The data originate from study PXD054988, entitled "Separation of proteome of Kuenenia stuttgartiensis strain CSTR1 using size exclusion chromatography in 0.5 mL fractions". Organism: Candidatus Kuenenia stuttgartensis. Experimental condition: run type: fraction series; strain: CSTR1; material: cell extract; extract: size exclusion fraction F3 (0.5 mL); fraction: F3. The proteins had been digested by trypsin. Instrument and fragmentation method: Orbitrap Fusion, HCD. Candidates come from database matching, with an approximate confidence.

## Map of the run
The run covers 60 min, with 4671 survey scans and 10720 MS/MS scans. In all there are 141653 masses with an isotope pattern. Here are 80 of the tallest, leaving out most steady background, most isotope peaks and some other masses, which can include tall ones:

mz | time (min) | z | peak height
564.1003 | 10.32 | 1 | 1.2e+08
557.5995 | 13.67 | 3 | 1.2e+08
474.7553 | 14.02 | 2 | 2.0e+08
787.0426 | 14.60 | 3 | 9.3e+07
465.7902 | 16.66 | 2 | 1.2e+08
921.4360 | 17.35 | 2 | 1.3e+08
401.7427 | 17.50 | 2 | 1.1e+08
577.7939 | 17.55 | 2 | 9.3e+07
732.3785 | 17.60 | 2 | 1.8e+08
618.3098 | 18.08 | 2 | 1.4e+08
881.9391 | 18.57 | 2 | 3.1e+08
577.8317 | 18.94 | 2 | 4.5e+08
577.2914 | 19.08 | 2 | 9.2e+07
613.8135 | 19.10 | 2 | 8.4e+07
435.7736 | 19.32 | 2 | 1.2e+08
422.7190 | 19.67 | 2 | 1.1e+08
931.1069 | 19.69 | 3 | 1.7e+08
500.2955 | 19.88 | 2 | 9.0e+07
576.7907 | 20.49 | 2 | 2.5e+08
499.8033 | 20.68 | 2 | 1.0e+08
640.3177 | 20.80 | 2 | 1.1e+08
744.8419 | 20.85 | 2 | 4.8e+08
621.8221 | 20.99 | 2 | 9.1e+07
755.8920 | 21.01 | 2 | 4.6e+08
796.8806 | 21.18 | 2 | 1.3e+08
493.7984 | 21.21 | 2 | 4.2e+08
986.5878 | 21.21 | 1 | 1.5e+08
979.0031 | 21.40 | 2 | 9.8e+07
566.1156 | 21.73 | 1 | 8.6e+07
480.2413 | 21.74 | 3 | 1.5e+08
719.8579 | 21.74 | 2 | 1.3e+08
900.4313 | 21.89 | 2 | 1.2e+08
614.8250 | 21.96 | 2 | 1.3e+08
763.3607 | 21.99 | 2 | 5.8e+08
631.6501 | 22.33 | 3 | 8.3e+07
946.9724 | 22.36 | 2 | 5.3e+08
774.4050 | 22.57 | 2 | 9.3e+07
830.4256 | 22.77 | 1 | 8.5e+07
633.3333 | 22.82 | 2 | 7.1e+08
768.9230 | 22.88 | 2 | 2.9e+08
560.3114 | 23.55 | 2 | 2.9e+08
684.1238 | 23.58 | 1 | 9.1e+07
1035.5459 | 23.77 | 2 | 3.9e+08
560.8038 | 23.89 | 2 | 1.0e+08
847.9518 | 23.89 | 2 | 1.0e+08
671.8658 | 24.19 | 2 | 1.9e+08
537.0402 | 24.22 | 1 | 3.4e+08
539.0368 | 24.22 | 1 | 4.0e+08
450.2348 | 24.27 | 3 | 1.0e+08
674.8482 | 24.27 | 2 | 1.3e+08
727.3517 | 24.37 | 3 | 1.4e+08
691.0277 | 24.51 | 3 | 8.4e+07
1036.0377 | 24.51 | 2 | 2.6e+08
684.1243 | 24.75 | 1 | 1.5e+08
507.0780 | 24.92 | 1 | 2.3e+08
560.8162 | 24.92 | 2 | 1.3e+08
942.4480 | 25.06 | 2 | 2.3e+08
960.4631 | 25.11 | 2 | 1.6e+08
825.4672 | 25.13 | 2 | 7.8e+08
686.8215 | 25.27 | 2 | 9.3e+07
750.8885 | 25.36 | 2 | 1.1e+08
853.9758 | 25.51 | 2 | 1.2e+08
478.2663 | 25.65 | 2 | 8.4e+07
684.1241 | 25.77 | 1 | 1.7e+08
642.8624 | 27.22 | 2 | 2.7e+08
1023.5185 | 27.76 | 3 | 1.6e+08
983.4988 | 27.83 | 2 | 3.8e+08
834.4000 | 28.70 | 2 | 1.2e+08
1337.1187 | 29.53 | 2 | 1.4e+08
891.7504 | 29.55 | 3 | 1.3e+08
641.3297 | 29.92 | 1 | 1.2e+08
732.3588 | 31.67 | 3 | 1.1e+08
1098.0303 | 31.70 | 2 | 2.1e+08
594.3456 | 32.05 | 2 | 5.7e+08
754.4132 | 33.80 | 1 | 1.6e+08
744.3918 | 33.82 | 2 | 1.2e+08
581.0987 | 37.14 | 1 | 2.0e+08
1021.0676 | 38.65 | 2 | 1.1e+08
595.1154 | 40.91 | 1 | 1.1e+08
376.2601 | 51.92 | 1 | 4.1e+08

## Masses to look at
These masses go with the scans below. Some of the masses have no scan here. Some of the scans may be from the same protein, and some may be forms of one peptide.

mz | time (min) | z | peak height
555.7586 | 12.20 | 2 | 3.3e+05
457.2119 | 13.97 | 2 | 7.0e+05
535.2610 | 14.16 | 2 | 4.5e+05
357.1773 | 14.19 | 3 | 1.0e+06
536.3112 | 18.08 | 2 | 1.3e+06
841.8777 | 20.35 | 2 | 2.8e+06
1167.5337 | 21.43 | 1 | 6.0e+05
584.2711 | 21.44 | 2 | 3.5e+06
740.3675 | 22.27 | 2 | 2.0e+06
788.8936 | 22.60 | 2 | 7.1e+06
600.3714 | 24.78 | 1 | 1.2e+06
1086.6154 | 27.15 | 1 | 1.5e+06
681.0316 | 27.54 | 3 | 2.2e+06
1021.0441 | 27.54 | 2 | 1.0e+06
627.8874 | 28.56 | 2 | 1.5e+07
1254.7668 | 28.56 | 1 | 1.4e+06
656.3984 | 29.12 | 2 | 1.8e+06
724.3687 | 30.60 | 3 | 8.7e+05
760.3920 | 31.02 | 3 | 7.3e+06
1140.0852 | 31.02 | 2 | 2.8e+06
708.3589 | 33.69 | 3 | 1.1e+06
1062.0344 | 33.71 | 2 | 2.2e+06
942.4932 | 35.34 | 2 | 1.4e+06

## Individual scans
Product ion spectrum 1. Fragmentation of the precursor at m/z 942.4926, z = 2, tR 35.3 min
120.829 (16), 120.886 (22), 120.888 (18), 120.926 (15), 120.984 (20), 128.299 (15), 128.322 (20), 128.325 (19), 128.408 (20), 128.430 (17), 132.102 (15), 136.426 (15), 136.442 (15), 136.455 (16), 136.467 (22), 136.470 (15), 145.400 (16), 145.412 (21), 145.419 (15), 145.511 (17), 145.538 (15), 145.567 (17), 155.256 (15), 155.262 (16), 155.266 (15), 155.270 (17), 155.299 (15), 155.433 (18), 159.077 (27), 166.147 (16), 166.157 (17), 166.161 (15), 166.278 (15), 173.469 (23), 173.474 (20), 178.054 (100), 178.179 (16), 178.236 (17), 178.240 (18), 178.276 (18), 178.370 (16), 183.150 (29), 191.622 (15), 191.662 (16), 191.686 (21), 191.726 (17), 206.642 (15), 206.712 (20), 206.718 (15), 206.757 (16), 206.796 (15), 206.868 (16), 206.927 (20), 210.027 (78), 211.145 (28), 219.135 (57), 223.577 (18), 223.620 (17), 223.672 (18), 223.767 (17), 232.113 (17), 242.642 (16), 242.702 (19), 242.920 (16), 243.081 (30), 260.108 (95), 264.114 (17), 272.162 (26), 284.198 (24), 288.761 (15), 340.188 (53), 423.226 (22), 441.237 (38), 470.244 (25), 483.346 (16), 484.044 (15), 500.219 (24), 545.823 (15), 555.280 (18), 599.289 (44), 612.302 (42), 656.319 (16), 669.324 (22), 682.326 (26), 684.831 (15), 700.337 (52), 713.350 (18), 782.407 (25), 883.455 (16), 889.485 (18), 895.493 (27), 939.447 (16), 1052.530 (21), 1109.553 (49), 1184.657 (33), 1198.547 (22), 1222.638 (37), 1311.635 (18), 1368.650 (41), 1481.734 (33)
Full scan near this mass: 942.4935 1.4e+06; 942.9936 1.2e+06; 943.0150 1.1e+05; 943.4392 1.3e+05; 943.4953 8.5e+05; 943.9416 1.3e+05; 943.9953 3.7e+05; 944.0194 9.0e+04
Putative IDs:
  VC(cam)PIETPEGTNIGLIASL | near certain
Peak annotations:
132.102: y1 +L
219.135: y2 +S
1184.657: y12
260.108: b2 +VC(cam)
470.244: b4 +PI
599.289: b5 +E
700.337: b6 +T
1198.547: b11
1311.635: b12 +I
1368.650: b13 +G
1481.734: b14 +L
272.162: y3-H2O
682.326: b6-H2O
232.113: a2
284.198: internal-IGL
340.188: internal-PIE
441.237: internal-PIET
500.219: internal-C(cam)PIE
612.302: internal-PEGTNI

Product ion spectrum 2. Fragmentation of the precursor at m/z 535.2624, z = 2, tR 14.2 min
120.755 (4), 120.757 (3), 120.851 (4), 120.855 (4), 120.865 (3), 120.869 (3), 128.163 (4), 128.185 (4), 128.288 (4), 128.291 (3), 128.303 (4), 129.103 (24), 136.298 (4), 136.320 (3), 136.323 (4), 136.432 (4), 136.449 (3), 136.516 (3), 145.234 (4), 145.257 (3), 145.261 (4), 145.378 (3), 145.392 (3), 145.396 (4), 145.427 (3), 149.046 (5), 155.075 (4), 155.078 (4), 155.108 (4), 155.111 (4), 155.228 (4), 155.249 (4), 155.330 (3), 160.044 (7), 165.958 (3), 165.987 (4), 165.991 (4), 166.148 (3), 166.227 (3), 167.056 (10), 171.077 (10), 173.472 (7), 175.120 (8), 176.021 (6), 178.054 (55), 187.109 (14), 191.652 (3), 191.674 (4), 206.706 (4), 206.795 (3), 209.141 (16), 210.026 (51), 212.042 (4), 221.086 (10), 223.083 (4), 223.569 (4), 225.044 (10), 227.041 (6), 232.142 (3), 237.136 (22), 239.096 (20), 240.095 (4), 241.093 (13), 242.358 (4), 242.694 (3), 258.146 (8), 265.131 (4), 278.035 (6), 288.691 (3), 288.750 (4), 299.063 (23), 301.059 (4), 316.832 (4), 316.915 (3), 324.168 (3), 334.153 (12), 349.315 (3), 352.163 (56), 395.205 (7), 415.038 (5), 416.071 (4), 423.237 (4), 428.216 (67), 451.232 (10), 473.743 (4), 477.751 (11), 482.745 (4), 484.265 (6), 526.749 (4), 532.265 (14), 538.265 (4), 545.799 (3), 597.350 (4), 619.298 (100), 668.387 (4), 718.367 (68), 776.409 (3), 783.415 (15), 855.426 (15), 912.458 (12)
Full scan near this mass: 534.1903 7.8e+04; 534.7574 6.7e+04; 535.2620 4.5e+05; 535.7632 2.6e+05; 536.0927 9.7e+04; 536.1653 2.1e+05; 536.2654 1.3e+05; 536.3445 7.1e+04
Putative IDs:
  DVHVSHYGR | near certain
Peak annotations:
175.120: y1 +R
232.142: y2 +G
395.205: y3 +Y
532.265: y4 +H
619.298: y5 +S
718.367: y6 +V
855.426: y7 +H
428.216: y7++
477.751: y8++ +V
352.163: b3 +DVH
451.232: b4 +V
538.265: b5 +S
334.153: b3-H2O
187.109: a2
324.168: a3
423.237: a4
526.749: precursor-NH3++
209.141: internal-VH-CO
237.136: internal-VH

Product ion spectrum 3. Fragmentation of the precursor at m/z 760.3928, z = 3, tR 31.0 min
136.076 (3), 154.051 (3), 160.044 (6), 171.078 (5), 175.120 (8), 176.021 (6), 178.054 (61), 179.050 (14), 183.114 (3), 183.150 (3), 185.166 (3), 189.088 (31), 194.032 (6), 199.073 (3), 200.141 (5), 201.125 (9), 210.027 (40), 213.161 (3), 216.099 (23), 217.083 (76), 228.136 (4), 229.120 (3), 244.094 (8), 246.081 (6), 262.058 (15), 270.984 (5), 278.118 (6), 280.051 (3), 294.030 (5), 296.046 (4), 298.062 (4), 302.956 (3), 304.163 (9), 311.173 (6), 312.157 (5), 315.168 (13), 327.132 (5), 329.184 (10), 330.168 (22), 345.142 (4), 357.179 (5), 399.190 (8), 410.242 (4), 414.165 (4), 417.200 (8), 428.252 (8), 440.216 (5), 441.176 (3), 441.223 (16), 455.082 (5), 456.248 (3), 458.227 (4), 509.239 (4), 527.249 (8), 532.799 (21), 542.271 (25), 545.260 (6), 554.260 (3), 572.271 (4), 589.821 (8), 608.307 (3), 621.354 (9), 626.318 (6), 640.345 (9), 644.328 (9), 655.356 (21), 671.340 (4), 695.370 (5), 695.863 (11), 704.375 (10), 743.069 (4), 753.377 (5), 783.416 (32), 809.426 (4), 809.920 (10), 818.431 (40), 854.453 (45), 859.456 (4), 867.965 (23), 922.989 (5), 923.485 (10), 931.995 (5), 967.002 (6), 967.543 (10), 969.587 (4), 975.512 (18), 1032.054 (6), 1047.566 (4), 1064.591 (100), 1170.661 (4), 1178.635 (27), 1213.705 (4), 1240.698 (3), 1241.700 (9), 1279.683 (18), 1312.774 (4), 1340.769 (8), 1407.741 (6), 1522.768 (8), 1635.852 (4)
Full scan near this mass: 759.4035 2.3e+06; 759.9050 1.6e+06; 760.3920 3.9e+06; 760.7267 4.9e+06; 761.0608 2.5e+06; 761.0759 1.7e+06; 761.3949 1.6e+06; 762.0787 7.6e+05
Putative IDs:
  SELSQVLDQTNPLAQLTHER | near certain
Peak annotations:
175.120: y1 +R
304.163: y2 +E
441.223: y3 +H
542.271: y4 +T
655.356: y5 +L
783.416: y6 +Q
854.453: y7 +A
967.543: y8 +L
1064.591: y9 +P
532.799: y9++
1178.635: y10 +N
589.821: y10++
1279.683: y11 +T
640.345: y11++
1407.741: y12 +Q
704.375: y12++
1522.768: y13 +D
1635.852: y14 +L
818.431: y14++
867.965: y15++ +V
931.995: y16++ +Q
975.512: y17++ +S
1032.054: y18++ +L
217.083: b2 +SE
330.168: b3 +L
417.200: b4 +S
545.260: b5 +Q
644.328: b6 +V
1047.566: y9-NH3
695.370: y12-H2O++
695.863: y12-NH3++
753.377: y13-NH3++
809.426: y14-H2O++
809.920: y14-NH3++
859.456: y15-NH3++
922.989: y16-H2O++
923.485: y16-NH3++
967.002: y17-NH3++
199.073: b2-H2O
312.157: b3-H2O
399.190: b4-H2O
527.249: b5-H2O
626.318: b6-H2O
189.088: a2
183.114: internal-LS-H2O
185.166: internal-VL-CO
200.141: internal-QV-CO
201.125: internal-LS
213.161: internal-VL
216.099: internal-SQ
228.136: internal-QV
229.120: internal-LD
244.094: internal-DQ
311.173: internal-LSQ-H2O
315.168: internal-SQV
327.132: internal-DQT-H2O
329.184: internal-LSQ
345.142: internal-DQT
357.179: internal-LDQ
410.242: internal-PLAQ
428.252: internal-LSQV
456.248: internal-QVLD
458.227: internal-ELSQ

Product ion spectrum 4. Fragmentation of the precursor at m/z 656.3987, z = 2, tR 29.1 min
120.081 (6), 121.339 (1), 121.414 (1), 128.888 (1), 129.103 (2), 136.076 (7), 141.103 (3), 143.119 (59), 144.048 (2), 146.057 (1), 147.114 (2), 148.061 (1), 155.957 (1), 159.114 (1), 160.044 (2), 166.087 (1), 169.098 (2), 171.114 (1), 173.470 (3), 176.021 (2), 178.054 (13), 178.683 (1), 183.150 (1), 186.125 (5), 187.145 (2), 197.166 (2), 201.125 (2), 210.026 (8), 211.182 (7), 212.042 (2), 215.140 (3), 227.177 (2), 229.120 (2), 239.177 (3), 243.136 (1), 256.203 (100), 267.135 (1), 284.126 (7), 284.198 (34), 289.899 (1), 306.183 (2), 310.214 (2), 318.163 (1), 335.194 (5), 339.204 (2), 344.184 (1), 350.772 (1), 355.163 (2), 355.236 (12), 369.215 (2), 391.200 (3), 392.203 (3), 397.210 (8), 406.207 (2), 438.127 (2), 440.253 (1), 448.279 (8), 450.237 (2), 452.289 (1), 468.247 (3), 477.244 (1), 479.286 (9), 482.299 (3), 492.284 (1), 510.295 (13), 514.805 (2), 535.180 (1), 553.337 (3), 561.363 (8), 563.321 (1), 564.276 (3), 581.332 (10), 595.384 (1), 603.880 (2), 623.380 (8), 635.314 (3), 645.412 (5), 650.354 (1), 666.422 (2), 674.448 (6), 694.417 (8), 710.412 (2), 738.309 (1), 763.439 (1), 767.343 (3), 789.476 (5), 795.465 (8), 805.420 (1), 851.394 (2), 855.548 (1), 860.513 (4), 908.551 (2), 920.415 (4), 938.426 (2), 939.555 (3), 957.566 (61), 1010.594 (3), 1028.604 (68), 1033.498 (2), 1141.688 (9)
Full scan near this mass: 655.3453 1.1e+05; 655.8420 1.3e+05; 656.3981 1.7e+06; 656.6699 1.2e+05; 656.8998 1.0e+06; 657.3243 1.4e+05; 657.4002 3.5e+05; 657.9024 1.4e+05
Putative IDs:
  (cam)-LIAPADILISTK | very likely
Peak annotations:
147.114: y1 +K
335.194: y3 +ST
448.279: y4 +I
561.363: y5 +L
674.448: y6 +I
789.476: y7 +D
860.513: y8 +A
957.566: y9 +P
479.286: y9++
1028.604: y10 +A
514.805: y10++
1141.688: y11 +I
171.114: b1 +(cam)-L
284.198: b2 +I
355.236: b3 +A
452.289: b4 +P
129.103: y1-H2O
939.555: y9-H2O
1010.594: y10-H2O
143.119: a1
256.203: a2
141.103: internal-AP-CO
169.098: internal-AP
201.125: internal-IS
227.177: internal-IL
229.120: internal-DI
284.126: internal-PAD
355.163: internal-APAD
397.210: internal-PADI
510.295: internal-PADIL
623.380: internal-PADILI

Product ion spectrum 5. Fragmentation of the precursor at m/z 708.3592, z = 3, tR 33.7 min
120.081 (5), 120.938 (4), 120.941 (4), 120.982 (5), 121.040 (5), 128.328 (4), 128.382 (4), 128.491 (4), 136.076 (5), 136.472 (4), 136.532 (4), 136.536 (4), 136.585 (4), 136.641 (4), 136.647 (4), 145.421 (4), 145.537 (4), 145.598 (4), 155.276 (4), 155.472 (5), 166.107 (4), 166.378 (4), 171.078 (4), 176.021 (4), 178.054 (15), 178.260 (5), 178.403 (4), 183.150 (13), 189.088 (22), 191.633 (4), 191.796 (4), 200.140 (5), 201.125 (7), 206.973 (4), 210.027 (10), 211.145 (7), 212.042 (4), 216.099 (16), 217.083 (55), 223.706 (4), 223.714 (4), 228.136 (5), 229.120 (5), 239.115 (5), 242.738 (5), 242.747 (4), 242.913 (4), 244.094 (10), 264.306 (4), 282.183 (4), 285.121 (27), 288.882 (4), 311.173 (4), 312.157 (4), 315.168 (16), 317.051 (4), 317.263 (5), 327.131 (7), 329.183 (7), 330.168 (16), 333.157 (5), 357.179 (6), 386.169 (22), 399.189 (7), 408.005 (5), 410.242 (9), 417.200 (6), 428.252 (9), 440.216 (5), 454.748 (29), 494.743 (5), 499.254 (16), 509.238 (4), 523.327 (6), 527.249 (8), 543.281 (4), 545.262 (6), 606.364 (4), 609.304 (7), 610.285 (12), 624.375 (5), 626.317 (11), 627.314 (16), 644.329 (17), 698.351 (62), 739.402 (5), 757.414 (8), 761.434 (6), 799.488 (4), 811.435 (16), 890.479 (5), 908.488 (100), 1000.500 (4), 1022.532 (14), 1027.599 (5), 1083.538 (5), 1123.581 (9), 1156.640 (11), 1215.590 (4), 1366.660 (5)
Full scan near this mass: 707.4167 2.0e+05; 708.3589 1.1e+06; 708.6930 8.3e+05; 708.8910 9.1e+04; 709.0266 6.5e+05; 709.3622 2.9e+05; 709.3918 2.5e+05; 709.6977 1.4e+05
Relative to scan 3, the neutral mass is about 156.10 Da lighter. Shared peaks include that scan's b2, b3, b4, b5 and b6. Shifted by that mass: scan 3's y3 to 285.121 (y2 here), y4 to 386.169 (y3 here), y5 to 499.254 (y4 here), y6 to 627.314 (y5 here), y7 to 698.351 (y6 here).
Putative IDs:
  SELSQVLDQTNPLAQLTHE | near certain
Peak annotations:
285.121: y2 +HE
386.169: y3 +T
499.254: y4 +L
627.314: y5 +Q
698.351: y6 +A
811.435: y7 +L
908.488: y8 +P
454.748: y8++
1022.532: y9 +N
1123.581: y10 +T
626.317: y11++ +Q
1366.660: y12 +D
217.083: b2 +SE
330.168: b3 +L
417.200: b4 +S
545.262: b5 +Q
644.329: b6 +V
757.414: b7 +L
1000.500: b9 +DQ
1215.590: b11 +TN
609.304: y5-H2O
610.285: y5-NH3
890.479: y8-H2O
312.157: b3-H2O
399.189: b4-H2O
527.249: b5-H2O
739.402: b7-H2O
1083.538: b10-H2O
189.088: a2
183.150: internal-PL-CO
200.140: internal-QV-CO
201.125: internal-LS
211.145: internal-PL
216.099: internal-SQ
228.136: internal-QV
229.120: internal-LD
239.115: internal-TH
244.094: internal-DQ
282.183: internal-PLA
311.173: internal-LSQ-H2O
315.168: internal-SQV
329.183: internal-LSQ
357.179: internal-LDQ
410.242: internal-PLAQ
428.252: internal-LSQV
523.327: internal-PLAQL
624.375: internal-PLAQLT

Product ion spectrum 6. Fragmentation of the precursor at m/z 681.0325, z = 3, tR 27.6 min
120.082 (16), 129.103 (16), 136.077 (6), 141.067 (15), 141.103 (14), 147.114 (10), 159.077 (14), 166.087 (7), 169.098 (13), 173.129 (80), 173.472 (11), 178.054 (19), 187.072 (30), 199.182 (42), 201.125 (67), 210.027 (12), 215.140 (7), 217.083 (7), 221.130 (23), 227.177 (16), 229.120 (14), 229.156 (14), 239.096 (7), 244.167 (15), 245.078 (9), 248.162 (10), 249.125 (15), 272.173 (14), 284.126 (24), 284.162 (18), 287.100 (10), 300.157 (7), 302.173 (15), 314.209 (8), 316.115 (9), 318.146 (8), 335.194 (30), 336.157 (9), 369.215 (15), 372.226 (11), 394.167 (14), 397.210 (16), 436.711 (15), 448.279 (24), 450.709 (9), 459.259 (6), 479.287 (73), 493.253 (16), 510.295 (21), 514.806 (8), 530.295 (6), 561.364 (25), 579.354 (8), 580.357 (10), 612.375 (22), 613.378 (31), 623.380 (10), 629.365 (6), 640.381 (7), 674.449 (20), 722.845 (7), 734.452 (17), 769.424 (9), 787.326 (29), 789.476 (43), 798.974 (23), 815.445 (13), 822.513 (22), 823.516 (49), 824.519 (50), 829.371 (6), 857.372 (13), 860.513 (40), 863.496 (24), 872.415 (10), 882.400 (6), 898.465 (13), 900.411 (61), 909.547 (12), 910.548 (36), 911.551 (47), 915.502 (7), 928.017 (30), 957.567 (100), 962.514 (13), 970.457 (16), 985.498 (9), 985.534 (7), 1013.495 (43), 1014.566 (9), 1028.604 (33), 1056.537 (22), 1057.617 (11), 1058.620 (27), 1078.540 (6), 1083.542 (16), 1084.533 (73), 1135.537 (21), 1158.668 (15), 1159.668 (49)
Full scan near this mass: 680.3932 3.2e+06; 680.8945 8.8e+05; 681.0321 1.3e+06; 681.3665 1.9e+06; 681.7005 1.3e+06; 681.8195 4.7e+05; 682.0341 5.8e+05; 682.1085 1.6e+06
Against scan 4, the neutral mass is about 729.29 Da heavier. The peaks in common include that scan's y5, y6, y7, y8, y9, y9++, y10 and y10++. Shifted by that mass: that scan's b1 to 900.411 (b8 here), b2 to 1013.495 (b9 here), b3 to 1084.533 (b10 here).
Putative IDs:
  ADEEEGRLIAPADILISTK | near certain
Peak annotations:
147.114: y1 +K
248.162: y2 +T
335.194: y3 +S
448.279: y4 +I
561.364: y5 +L
674.449: y6 +I
789.476: y7 +D
860.513: y8 +A
957.567: y9 +P
479.287: y9++
1028.604: y10 +A
514.806: y10++
734.452: y14++
798.974: y15++ +E
863.496: y16++ +E
928.017: y17++ +E
985.534: y18++ +D
187.072: b2 +AD
316.115: b3 +E
787.326: b7
394.167: b7++
900.411: b8 +L
450.709: b8++
1013.495: b9 +I
1084.533: b10 +A
129.103: y1-H2O
882.400: b8-H2O
159.077: a2
872.415: a8
985.498: a9
1056.537: a10
284.126: internal-PAD
284.162: internal-IST-H2O
300.157: internal-ADI
302.173: internal-IST
314.209: internal-LIS
397.210: internal-PADI
510.295: internal-PADIL
623.380: internal-PADILI

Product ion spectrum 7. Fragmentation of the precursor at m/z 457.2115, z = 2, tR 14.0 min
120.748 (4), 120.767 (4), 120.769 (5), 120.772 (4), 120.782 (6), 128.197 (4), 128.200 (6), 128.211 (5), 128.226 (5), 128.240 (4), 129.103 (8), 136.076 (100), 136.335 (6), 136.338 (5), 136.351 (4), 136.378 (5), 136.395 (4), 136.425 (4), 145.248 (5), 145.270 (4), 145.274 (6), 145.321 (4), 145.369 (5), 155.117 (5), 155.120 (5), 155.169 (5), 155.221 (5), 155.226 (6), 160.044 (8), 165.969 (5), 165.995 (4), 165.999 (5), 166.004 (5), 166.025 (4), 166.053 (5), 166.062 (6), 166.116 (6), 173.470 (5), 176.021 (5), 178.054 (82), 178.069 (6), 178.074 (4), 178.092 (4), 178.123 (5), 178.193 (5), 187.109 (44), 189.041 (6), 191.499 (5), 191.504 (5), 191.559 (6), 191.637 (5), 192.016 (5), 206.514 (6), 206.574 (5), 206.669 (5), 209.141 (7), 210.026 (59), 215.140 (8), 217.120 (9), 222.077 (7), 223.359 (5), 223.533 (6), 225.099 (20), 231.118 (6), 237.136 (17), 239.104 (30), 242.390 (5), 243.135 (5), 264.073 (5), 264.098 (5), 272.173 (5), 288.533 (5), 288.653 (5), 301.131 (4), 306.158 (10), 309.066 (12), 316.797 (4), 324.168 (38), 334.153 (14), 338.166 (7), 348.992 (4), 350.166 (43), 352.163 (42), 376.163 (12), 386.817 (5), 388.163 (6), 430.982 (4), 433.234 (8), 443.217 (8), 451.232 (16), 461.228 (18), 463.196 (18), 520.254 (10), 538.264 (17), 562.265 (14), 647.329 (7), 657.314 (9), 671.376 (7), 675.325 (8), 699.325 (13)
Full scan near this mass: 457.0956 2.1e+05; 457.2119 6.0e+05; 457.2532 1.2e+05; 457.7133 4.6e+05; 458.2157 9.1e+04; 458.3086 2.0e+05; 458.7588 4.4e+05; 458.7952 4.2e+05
Relative to scan 2, the neutral mass is about 156.10 Da lighter. The peaks in common include scan 2's b3, b4 and b5. Shifted by that mass: that scan's y3 to 239.104 (y2 here), y4 to 376.163 (y3 here), y5 to 463.196 (y4 here), y6 to 562.265 (y5 here), y7 to 699.325 (y6 here).
Putative IDs:
  DVHVSHYG | near certain
Peak annotations:
239.104: y2 +YG
376.163: y3 +H
463.196: y4 +S
562.265: y5 +V
699.325: y6 +H
350.166: y6++
352.163: b3 +DVH
451.232: b4 +V
538.264: b5 +S
675.325: b6 +H
338.166: b6++
334.153: b3-H2O
520.254: b5-H2O
657.314: b6-H2O
187.109: a2
324.168: a3
647.329: a6
209.141: internal-VH-CO
225.099: internal-SH
237.136: internal-VH
301.131: internal-HY
388.163: internal-SHY
461.228: internal-HVSH
136.076: imm(Y)

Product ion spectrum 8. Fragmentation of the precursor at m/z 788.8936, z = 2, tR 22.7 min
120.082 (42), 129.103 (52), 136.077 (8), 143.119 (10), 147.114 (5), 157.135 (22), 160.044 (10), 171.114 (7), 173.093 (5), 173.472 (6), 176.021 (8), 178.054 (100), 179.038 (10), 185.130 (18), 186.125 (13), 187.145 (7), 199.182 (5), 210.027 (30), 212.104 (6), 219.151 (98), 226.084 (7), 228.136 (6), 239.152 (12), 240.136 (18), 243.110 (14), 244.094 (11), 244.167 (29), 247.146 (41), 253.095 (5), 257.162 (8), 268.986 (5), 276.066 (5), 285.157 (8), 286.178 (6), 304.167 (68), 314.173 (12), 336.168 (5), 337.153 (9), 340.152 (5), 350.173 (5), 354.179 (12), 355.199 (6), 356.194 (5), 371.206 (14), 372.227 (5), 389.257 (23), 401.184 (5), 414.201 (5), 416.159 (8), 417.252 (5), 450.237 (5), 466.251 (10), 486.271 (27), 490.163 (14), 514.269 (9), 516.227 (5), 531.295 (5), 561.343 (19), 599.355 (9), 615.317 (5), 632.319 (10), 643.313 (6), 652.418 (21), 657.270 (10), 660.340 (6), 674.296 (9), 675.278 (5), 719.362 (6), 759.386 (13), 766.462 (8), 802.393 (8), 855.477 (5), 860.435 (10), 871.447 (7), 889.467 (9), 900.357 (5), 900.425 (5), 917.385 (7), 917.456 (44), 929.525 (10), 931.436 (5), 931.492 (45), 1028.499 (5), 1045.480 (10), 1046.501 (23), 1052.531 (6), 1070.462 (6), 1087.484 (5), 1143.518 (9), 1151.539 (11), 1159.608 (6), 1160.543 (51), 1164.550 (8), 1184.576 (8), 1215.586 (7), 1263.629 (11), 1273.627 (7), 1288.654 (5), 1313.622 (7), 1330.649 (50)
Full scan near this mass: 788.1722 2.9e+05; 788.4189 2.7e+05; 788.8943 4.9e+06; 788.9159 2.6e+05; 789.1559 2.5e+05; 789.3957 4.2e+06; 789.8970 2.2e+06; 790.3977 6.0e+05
Putative IDs:
  FVGLNEGTC(cam)LNQKP | near certain
Peak annotations:
244.167: y2 +KP
372.227: y3 +Q
486.271: y4 +N
599.355: y5 +L
759.386: y6 +C(cam)
860.435: y7 +T
917.456: y8 +G
1046.501: y9 +E
1160.543: y10 +N
1273.627: y11 +L
1330.649: y12 +G
247.146: b2 +FV
304.167: b3 +G
417.252: b4 +L
531.295: b5 +N
660.340: b6 +E
355.199: y3-NH3
900.425: y8-NH3
1143.518: y10-NH3
1313.622: y12-NH3
514.269: b5-NH3
643.313: b6-NH3
219.151: a2
389.257: a4
143.119: internal-GL-CO
171.114: internal-GL
226.084: internal-NE-H2O
228.136: internal-LN
243.110: internal-NQ
244.094: internal-NE
257.162: internal-QK
285.157: internal-GLN
356.194: internal-LNQ
371.206: internal-NQK
414.201: internal-GLNE
516.227: internal-C(cam)LNQ
120.082: imm(F)

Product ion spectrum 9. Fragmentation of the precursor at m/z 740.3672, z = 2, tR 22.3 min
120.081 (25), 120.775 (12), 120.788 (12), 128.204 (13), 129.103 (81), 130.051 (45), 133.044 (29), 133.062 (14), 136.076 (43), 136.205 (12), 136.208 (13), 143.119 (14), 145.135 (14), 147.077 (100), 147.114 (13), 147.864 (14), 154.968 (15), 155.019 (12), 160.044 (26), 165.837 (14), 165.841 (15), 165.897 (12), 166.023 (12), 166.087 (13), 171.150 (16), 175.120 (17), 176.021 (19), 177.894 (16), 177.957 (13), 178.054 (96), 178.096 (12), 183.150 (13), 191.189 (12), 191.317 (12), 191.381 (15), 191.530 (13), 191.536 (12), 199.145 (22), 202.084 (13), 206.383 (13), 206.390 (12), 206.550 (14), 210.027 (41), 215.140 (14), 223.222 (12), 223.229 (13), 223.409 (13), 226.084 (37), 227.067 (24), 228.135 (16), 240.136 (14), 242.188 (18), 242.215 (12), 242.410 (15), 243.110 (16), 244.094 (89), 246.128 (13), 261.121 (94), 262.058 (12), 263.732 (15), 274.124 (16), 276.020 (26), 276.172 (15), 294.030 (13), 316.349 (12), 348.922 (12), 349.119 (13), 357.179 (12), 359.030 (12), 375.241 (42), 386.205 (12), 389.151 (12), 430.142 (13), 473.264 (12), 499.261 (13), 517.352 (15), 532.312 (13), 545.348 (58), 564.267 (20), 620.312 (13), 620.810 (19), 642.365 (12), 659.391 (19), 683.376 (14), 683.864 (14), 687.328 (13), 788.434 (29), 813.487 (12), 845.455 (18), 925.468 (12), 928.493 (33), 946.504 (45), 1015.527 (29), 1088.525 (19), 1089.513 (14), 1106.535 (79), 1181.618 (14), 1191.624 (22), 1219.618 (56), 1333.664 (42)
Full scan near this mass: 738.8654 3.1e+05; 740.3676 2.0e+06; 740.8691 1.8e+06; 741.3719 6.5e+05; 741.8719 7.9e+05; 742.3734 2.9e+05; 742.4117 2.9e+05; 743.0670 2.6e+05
Putative IDs:
  KFVGLNEGTC(cam)LNQ | near certain
Peak annotations:
147.077: y1 +Q
261.121: y2 +N
276.172: b2 +KF
375.241: b3 +V
545.348: b5 +GL
659.391: b6 +N
788.434: b7 +E
845.455: b8 +G
946.504: b9 +T
1106.535: b10 +C(cam)
1219.618: b11 +L
1333.664: b12 +N
130.051: y1-NH3
243.110: y2-H2O
244.094: y2-NH3
357.179: y3-NH3
642.365: b6-NH3
386.205: b7-NH3++
928.493: b9-H2O
1088.525: b10-H2O
1089.513: b10-NH3
517.352: a5
1191.624: a11
120.081: imm(F)
133.044: imm(C(cam))

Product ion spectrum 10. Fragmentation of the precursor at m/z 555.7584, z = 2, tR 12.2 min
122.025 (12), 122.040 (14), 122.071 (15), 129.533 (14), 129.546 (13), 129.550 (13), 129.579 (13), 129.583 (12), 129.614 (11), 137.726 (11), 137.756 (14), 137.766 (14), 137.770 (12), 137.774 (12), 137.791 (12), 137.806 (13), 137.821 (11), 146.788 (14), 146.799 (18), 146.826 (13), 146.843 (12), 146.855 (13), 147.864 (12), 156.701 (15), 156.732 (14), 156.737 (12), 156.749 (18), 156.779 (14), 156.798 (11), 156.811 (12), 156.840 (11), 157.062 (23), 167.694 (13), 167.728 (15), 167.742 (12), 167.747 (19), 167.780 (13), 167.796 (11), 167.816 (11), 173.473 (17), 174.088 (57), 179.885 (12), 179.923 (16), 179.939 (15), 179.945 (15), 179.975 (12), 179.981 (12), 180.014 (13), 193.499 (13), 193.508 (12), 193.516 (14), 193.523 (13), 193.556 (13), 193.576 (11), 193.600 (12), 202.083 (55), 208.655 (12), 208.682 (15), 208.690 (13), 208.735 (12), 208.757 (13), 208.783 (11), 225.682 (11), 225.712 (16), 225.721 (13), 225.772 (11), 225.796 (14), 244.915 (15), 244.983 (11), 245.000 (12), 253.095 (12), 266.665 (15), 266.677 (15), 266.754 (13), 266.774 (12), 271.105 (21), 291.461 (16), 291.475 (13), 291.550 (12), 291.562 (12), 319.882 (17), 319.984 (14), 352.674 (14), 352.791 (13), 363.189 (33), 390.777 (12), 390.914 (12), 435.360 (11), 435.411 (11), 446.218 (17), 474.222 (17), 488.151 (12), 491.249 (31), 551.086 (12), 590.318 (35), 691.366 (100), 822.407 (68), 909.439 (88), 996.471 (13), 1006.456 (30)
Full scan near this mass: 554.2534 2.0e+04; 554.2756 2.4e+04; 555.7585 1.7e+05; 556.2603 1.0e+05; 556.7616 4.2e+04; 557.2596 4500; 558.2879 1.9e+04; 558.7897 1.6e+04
Putative IDs:
  NSSMTVQSEK | near certain
Peak annotations:
363.189: y3 +SEK
491.249: y4 +Q
590.318: y5 +V
691.366: y6 +T
822.407: y7 +M
909.439: y8 +S
996.471: y9 +S
202.083: b2 +NS
474.222: y4-NH3
446.218: y8-H2O++
271.105: b3-H2O
174.088: a2

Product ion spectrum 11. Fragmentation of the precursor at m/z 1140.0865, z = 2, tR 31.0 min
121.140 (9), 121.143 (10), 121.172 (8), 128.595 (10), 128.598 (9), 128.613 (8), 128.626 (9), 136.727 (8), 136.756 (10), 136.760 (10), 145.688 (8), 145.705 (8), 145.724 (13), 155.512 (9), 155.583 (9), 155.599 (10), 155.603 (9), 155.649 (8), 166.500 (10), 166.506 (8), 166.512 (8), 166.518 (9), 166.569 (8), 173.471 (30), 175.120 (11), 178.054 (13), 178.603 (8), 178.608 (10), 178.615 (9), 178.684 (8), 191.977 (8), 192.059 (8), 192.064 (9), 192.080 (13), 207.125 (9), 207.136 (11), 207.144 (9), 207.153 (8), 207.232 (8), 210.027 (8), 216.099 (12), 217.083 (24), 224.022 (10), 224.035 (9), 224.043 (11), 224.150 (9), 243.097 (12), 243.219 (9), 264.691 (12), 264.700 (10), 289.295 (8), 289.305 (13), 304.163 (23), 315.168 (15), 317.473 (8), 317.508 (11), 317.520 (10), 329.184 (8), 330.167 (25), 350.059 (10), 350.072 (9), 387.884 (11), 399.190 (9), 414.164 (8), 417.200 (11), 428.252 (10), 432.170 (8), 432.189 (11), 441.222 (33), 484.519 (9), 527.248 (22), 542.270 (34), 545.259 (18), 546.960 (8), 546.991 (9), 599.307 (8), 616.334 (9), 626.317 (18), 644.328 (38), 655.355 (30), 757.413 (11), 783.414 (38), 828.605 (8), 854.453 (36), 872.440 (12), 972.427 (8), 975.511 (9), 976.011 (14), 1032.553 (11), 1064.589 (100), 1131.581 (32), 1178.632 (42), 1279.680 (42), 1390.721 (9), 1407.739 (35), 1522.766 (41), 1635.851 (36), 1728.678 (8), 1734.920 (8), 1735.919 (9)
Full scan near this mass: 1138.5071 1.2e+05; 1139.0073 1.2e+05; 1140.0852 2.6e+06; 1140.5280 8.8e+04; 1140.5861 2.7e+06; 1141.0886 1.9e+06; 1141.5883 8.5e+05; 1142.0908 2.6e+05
The same neutral mass as scan 3, in a different charge state and at about the same time. The peaks in common include that scan's y7, y9, y10, y11, y12, y13, y14 and y17++.
Putative IDs:
  SELSQVLDQTNPLAQLTHER | near certain
Peak annotations:
175.120: y1 +R
304.163: y2 +E
441.222: y3 +H
542.270: y4 +T
655.355: y5 +L
783.414: y6 +Q
854.453: y7 +A
1064.589: y9 +PL
1178.632: y10 +N
1279.680: y11 +T
1407.739: y12 +Q
1522.766: y13 +D
1635.851: y14 +L
1734.920: y15 +V
975.511: y17++ +SQ
217.083: b2 +SE
330.167: b3 +L
417.200: b4 +S
545.259: b5 +Q
644.328: b6 +V
757.413: b7 +L
872.440: b8 +D
1390.721: y12-NH3
399.190: b4-H2O
527.248: b5-H2O
626.317: b6-H2O
616.334: a6
1131.581: precursor-NH3++
216.099: internal-SQ
315.168: internal-SQV
329.184: internal-LSQ
428.252: internal-LSQV
976.011: y17++ M+1
1735.919: y15 M+1

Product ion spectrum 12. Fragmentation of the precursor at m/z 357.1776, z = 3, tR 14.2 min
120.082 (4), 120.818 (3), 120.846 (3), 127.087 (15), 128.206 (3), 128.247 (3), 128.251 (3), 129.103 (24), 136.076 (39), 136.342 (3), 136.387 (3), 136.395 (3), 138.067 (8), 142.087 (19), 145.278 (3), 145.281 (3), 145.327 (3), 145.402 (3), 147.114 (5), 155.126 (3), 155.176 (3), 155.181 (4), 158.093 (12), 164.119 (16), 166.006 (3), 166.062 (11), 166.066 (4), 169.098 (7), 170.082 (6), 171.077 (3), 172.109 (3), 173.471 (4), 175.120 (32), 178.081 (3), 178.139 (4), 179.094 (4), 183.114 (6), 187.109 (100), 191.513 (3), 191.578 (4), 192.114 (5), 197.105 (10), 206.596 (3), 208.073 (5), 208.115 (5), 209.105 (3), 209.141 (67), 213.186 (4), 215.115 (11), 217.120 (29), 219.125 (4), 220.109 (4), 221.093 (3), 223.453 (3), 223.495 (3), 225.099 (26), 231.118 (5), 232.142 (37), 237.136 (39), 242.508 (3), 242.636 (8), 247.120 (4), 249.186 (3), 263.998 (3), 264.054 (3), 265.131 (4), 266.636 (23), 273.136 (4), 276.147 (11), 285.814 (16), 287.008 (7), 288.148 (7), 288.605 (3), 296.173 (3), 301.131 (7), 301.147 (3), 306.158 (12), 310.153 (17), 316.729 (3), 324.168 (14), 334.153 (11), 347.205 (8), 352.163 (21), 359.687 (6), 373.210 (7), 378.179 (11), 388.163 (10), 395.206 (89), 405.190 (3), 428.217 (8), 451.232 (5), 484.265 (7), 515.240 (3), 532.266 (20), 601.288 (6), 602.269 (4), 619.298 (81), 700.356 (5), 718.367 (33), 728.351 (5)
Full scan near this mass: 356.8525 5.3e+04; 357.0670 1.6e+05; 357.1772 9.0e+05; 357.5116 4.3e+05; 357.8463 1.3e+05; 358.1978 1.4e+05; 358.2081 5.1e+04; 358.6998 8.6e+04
Same neutral mass as scan 2, at another charge and at about the same time. Shared peaks include scan 2's b4, y1, y2, y3, y4, y5, y6 and y7++.
Putative IDs:
  DVHVSHYGR | near certain
Peak annotations:
175.120: y1 +R
232.142: y2 +G
395.206: y3 +Y
532.266: y4 +H
266.636: y4++
619.298: y5 +S
310.153: y5++
718.367: y6 +V
359.687: y6++
428.217: y7++ +H
285.814: y7+++
352.163: b3 +DVH
451.232: b4 +V
158.093: y1-NH3
215.115: y2-NH3
378.179: y3-NH3
515.240: y4-NH3
601.288: y5-H2O
602.269: y5-NH3
301.147: y5-H2O++
700.356: y6-H2O
334.153: b3-H2O
187.109: a2
324.168: a3
197.105: internal-SH-CO
209.141: internal-VH-CO
221.093: internal-YG
225.099: internal-SH
237.136: internal-VH
273.136: internal-HY-CO
301.131: internal-HY
388.163: internal-SHY
136.076: imm(Y)

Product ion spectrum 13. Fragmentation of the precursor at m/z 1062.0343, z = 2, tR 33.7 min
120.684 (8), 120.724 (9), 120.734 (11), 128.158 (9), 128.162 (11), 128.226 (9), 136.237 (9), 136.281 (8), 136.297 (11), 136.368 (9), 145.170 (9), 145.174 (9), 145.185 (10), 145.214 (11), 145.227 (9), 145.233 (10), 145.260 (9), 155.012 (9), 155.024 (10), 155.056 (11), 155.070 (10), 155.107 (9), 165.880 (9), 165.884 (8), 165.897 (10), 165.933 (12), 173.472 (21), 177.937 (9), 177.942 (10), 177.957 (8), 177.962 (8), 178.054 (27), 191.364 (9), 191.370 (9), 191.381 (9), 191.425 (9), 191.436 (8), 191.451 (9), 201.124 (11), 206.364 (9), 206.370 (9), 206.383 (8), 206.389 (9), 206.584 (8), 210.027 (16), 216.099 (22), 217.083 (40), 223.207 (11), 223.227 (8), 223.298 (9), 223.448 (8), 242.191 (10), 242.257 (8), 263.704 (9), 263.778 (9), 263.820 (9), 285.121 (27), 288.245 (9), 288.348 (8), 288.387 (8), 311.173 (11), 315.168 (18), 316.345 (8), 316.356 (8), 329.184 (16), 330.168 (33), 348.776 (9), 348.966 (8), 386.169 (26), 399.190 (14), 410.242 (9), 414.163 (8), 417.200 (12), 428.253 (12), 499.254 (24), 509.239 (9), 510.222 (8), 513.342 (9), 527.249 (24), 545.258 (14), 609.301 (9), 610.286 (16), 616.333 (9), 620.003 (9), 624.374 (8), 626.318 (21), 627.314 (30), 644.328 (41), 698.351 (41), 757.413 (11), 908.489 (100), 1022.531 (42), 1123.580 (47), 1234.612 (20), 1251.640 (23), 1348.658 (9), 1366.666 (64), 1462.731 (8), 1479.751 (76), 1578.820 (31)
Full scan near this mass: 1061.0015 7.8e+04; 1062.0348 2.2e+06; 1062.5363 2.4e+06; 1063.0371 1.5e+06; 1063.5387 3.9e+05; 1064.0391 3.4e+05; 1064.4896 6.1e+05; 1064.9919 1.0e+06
Same neutral mass as scan 5, at another charge and at about the same time. The peaks in common include scan 5's y4, y5, y6, y8, y9, y10, y11++ and y12.
Putative IDs:
  SELSQVLDQTNPLAQLTHE | near certain
Peak annotations:
285.121: y2 +HE
386.169: y3 +T
499.254: y4 +L
627.314: y5 +Q
698.351: y6 +A
908.489: y8 +PL
1022.531: y9 +N
1123.580: y10 +T
1251.640: y11 +Q
626.318: y11++
1366.666: y12 +D
1479.751: y13 +L
1578.820: y14 +V
217.083: b2 +SE
330.168: b3 +L
417.200: b4 +S
545.258: b5 +Q
644.328: b6 +V
757.413: b7 +L
609.301: y5-H2O
610.286: y5-NH3
1234.612: y11-NH3
1348.658: y12-H2O
1462.731: y13-NH3
399.190: b4-H2O
527.249: b5-H2O
616.333: a6
201.124: internal-LS
216.099: internal-SQ
311.173: internal-LSQ-H2O
315.168: internal-SQV
329.184: internal-LSQ
410.242: internal-PLAQ
428.253: internal-LSQV
624.374: internal-PLAQLT

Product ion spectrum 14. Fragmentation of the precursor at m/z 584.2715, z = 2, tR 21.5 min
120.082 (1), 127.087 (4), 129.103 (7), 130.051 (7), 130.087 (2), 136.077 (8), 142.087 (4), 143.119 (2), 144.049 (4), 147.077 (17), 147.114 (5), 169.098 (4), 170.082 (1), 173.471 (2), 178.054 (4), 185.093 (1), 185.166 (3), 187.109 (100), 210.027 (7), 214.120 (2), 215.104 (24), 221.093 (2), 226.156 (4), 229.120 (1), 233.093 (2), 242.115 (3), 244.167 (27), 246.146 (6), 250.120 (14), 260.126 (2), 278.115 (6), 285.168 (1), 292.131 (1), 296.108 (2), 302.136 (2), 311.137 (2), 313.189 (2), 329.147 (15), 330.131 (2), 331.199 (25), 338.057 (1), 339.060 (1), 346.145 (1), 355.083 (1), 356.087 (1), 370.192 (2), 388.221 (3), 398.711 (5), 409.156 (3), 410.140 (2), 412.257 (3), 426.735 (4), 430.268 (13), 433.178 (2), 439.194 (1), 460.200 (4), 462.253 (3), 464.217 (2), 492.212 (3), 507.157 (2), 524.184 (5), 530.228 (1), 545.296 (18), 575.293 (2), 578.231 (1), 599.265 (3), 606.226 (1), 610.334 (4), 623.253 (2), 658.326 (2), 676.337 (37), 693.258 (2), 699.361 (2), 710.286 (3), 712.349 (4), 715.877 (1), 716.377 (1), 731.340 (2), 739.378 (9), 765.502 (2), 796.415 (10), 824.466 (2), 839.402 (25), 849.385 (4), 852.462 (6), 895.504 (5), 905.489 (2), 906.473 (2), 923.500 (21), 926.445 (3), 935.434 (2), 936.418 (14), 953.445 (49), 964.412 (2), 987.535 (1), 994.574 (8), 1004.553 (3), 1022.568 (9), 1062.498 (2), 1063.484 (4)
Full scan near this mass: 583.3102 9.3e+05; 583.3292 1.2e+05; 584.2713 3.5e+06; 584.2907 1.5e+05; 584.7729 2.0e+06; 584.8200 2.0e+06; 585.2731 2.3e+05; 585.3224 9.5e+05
Putative IDs:
  DVNYMDVSPK | near certain
Peak annotations:
147.114: y1 +K
244.167: y2 +P
331.199: y3 +S
430.268: y4 +V
545.296: y5 +D
676.337: y6 +M
839.402: y7 +Y
953.445: y8 +N
215.104: b2 +DV
329.147: b3 +N
492.212: b4 +Y
623.253: b5 +M
129.103: y1-H2O
130.087: y1-NH3
226.156: y2-H2O
313.189: y3-H2O
412.257: y4-H2O
658.326: y6-H2O
935.434: y8-H2O
936.418: y8-NH3
311.137: b3-H2O
606.226: b5-NH3
187.109: a2
464.217: a4
185.093: internal-SP
214.120: internal-VN
250.120: internal-NY-CO
278.115: internal-NY
302.136: internal-DVS
346.145: internal-MDV
409.156: internal-NYM
410.140: internal-YMD
433.178: internal-MDVS
524.184: internal-NYMD
136.077: imm(Y)

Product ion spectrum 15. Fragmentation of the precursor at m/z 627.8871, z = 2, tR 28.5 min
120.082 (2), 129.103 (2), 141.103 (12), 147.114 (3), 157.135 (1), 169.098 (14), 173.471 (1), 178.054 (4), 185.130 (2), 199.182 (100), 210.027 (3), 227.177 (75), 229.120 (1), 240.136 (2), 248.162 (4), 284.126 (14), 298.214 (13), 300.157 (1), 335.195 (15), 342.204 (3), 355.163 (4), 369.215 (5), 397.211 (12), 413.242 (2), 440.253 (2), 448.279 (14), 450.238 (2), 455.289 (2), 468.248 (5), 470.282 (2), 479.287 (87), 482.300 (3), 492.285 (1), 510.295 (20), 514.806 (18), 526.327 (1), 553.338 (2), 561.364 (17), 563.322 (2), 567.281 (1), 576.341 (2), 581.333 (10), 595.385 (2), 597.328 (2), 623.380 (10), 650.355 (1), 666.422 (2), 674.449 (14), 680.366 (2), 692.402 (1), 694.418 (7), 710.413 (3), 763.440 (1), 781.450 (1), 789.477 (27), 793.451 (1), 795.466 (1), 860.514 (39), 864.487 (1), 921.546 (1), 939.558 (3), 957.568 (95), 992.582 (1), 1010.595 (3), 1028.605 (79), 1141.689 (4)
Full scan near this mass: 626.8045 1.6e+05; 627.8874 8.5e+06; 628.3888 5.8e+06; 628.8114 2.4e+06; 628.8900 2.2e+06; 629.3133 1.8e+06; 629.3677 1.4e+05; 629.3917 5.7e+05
Relative to scan 4, the neutral mass is about 57.02 Da lighter. Shared peaks include scan 4's y6, y7, y8, y9, y9++, y10, y10++ and y11. Moved by the same mass: that scan's b2 to 227.177, b3 to 298.214.
Putative IDs:
  LIAPADILISTK | near certain
Peak annotations:
147.114: y1 +K
248.162: y2 +T
335.195: y3 +S
448.279: y4 +I
561.364: y5 +L
674.449: y6 +I
789.477: y7 +D
860.514: y8 +A
957.568: y9 +P
479.287: y9++
1028.605: y10 +A
514.806: y10++
1141.689: y11 +I
227.177: b2 +LI
298.214: b3 +A
581.333: b6 +PAD
694.418: b7 +I
129.103: y1-H2O
939.558: y9-H2O
470.282: y9-H2O++
1010.595: y10-H2O
563.322: b6-H2O
199.182: a2
553.338: a6
666.422: a7
141.103: internal-AP-CO
157.135: internal-IA-CO
169.098: internal-AP
185.130: internal-IA
229.120: internal-DI
240.136: internal-APA
284.126: internal-PAD
300.157: internal-ADI
342.204: internal-DIL
355.163: internal-APAD
397.211: internal-PADI
413.242: internal-ADIL
455.289: internal-DILI
510.295: internal-PADIL
623.380: internal-PADILI

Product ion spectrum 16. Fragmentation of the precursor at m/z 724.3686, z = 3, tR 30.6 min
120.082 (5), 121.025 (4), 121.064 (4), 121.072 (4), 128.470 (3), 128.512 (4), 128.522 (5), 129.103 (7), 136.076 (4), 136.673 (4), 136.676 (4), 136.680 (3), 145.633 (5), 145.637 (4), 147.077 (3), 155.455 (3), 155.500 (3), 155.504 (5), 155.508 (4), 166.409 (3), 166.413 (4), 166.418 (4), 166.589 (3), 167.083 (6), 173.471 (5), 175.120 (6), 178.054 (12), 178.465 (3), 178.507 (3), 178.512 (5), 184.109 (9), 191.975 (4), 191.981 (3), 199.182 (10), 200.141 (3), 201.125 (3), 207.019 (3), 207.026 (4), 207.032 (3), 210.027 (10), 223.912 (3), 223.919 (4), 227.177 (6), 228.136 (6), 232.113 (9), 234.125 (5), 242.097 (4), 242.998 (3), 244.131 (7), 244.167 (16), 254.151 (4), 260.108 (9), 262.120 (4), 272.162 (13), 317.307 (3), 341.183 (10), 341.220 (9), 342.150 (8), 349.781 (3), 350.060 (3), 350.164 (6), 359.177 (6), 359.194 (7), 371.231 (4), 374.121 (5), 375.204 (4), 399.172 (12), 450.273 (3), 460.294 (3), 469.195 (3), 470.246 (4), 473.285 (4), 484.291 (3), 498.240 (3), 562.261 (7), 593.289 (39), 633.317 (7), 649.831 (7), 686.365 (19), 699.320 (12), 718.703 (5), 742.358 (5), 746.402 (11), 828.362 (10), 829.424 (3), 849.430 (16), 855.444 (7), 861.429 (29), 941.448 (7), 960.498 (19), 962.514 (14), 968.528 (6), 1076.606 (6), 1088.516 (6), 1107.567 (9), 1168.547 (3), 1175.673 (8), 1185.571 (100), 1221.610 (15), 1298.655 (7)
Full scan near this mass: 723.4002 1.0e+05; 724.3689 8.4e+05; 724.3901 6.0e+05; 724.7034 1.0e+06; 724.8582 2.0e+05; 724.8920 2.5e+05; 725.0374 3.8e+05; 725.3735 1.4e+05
Putative IDs:
  QMVGVSASLIPFLEHSDANR | near certain
Peak annotations:
175.120: y1 +R
562.261: y5
699.320: y6 +H
350.164: y6++
828.362: y7 +E
941.448: y8 +L
1088.516: y9 +F
1185.571: y10 +P
593.289: y10++
1298.655: y11 +I
649.831: y11++
260.108: b2 +QM
359.177: b3 +V
1168.547: y10-NH3
242.097: b2-H2O
342.150: b3-NH3
399.172: b4-NH3
498.240: b5-NH3
742.358: b8-H2O
855.444: b9-H2O
968.528: b10-H2O
232.113: a2
718.703: precursor-NH3+++
244.131: internal-GVS
254.151: internal-ASL-H2O
272.162: internal-ASL
359.194: internal-SASL
120.082: imm(F)

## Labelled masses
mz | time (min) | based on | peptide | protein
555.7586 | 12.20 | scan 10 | NSSMTVQSEK | rpoB
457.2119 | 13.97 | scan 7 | DVHVSHYG | rpoB
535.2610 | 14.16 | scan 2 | DVHVSHYGR | rpoB
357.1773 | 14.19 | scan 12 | DVHVSHYGR | rpoB
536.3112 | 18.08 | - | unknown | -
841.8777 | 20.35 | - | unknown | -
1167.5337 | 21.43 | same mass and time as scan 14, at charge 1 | DVNYMDVSPK | rpoB
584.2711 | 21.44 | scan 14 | DVNYMDVSPK | rpoB
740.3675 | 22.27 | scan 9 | KFVGLNEGTC(cam)LNQ | rpoB
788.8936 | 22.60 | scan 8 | FVGLNEGTC(cam)LNQKP | rpoB
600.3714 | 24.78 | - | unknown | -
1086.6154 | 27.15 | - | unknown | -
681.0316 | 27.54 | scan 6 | ADEEEGRLIAPADILISTK | rpoB
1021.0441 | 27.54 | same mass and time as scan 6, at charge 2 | ADEEEGRLIAPADILISTK | rpoB
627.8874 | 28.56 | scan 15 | LIAPADILISTK | rpoB
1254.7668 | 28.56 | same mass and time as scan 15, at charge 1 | LIAPADILISTK | rpoB
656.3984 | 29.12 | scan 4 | (cam)-LIAPADILISTK | rpoB
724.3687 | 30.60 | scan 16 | QMVGVSASLIPFLEHSDANR | rpoB
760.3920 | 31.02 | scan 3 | SELSQVLDQTNPLAQLTHER | rpoB
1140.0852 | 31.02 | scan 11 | SELSQVLDQTNPLAQLTHER | rpoB
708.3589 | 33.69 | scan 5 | SELSQVLDQTNPLAQLTHE | rpoB
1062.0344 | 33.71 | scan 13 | SELSQVLDQTNPLAQLTHE | rpoB
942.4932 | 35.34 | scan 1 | VC(cam)PIETPEGTNIGLIASL | rpoB

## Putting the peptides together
- Scans 1, 2, 3, 4, 5, 6, 7, 8, 9, 10, 11, 12, 13, 14, 15 and 16: 12 peptides of DNA-directed RNA polymerase subunit beta (rpoB, Q1Q128, Kuenenia stuttgartiensis). These scans cover residues 441-460, 481-507, 540-558, 581-610, 643-652 and 676-690 of its 1230 residues.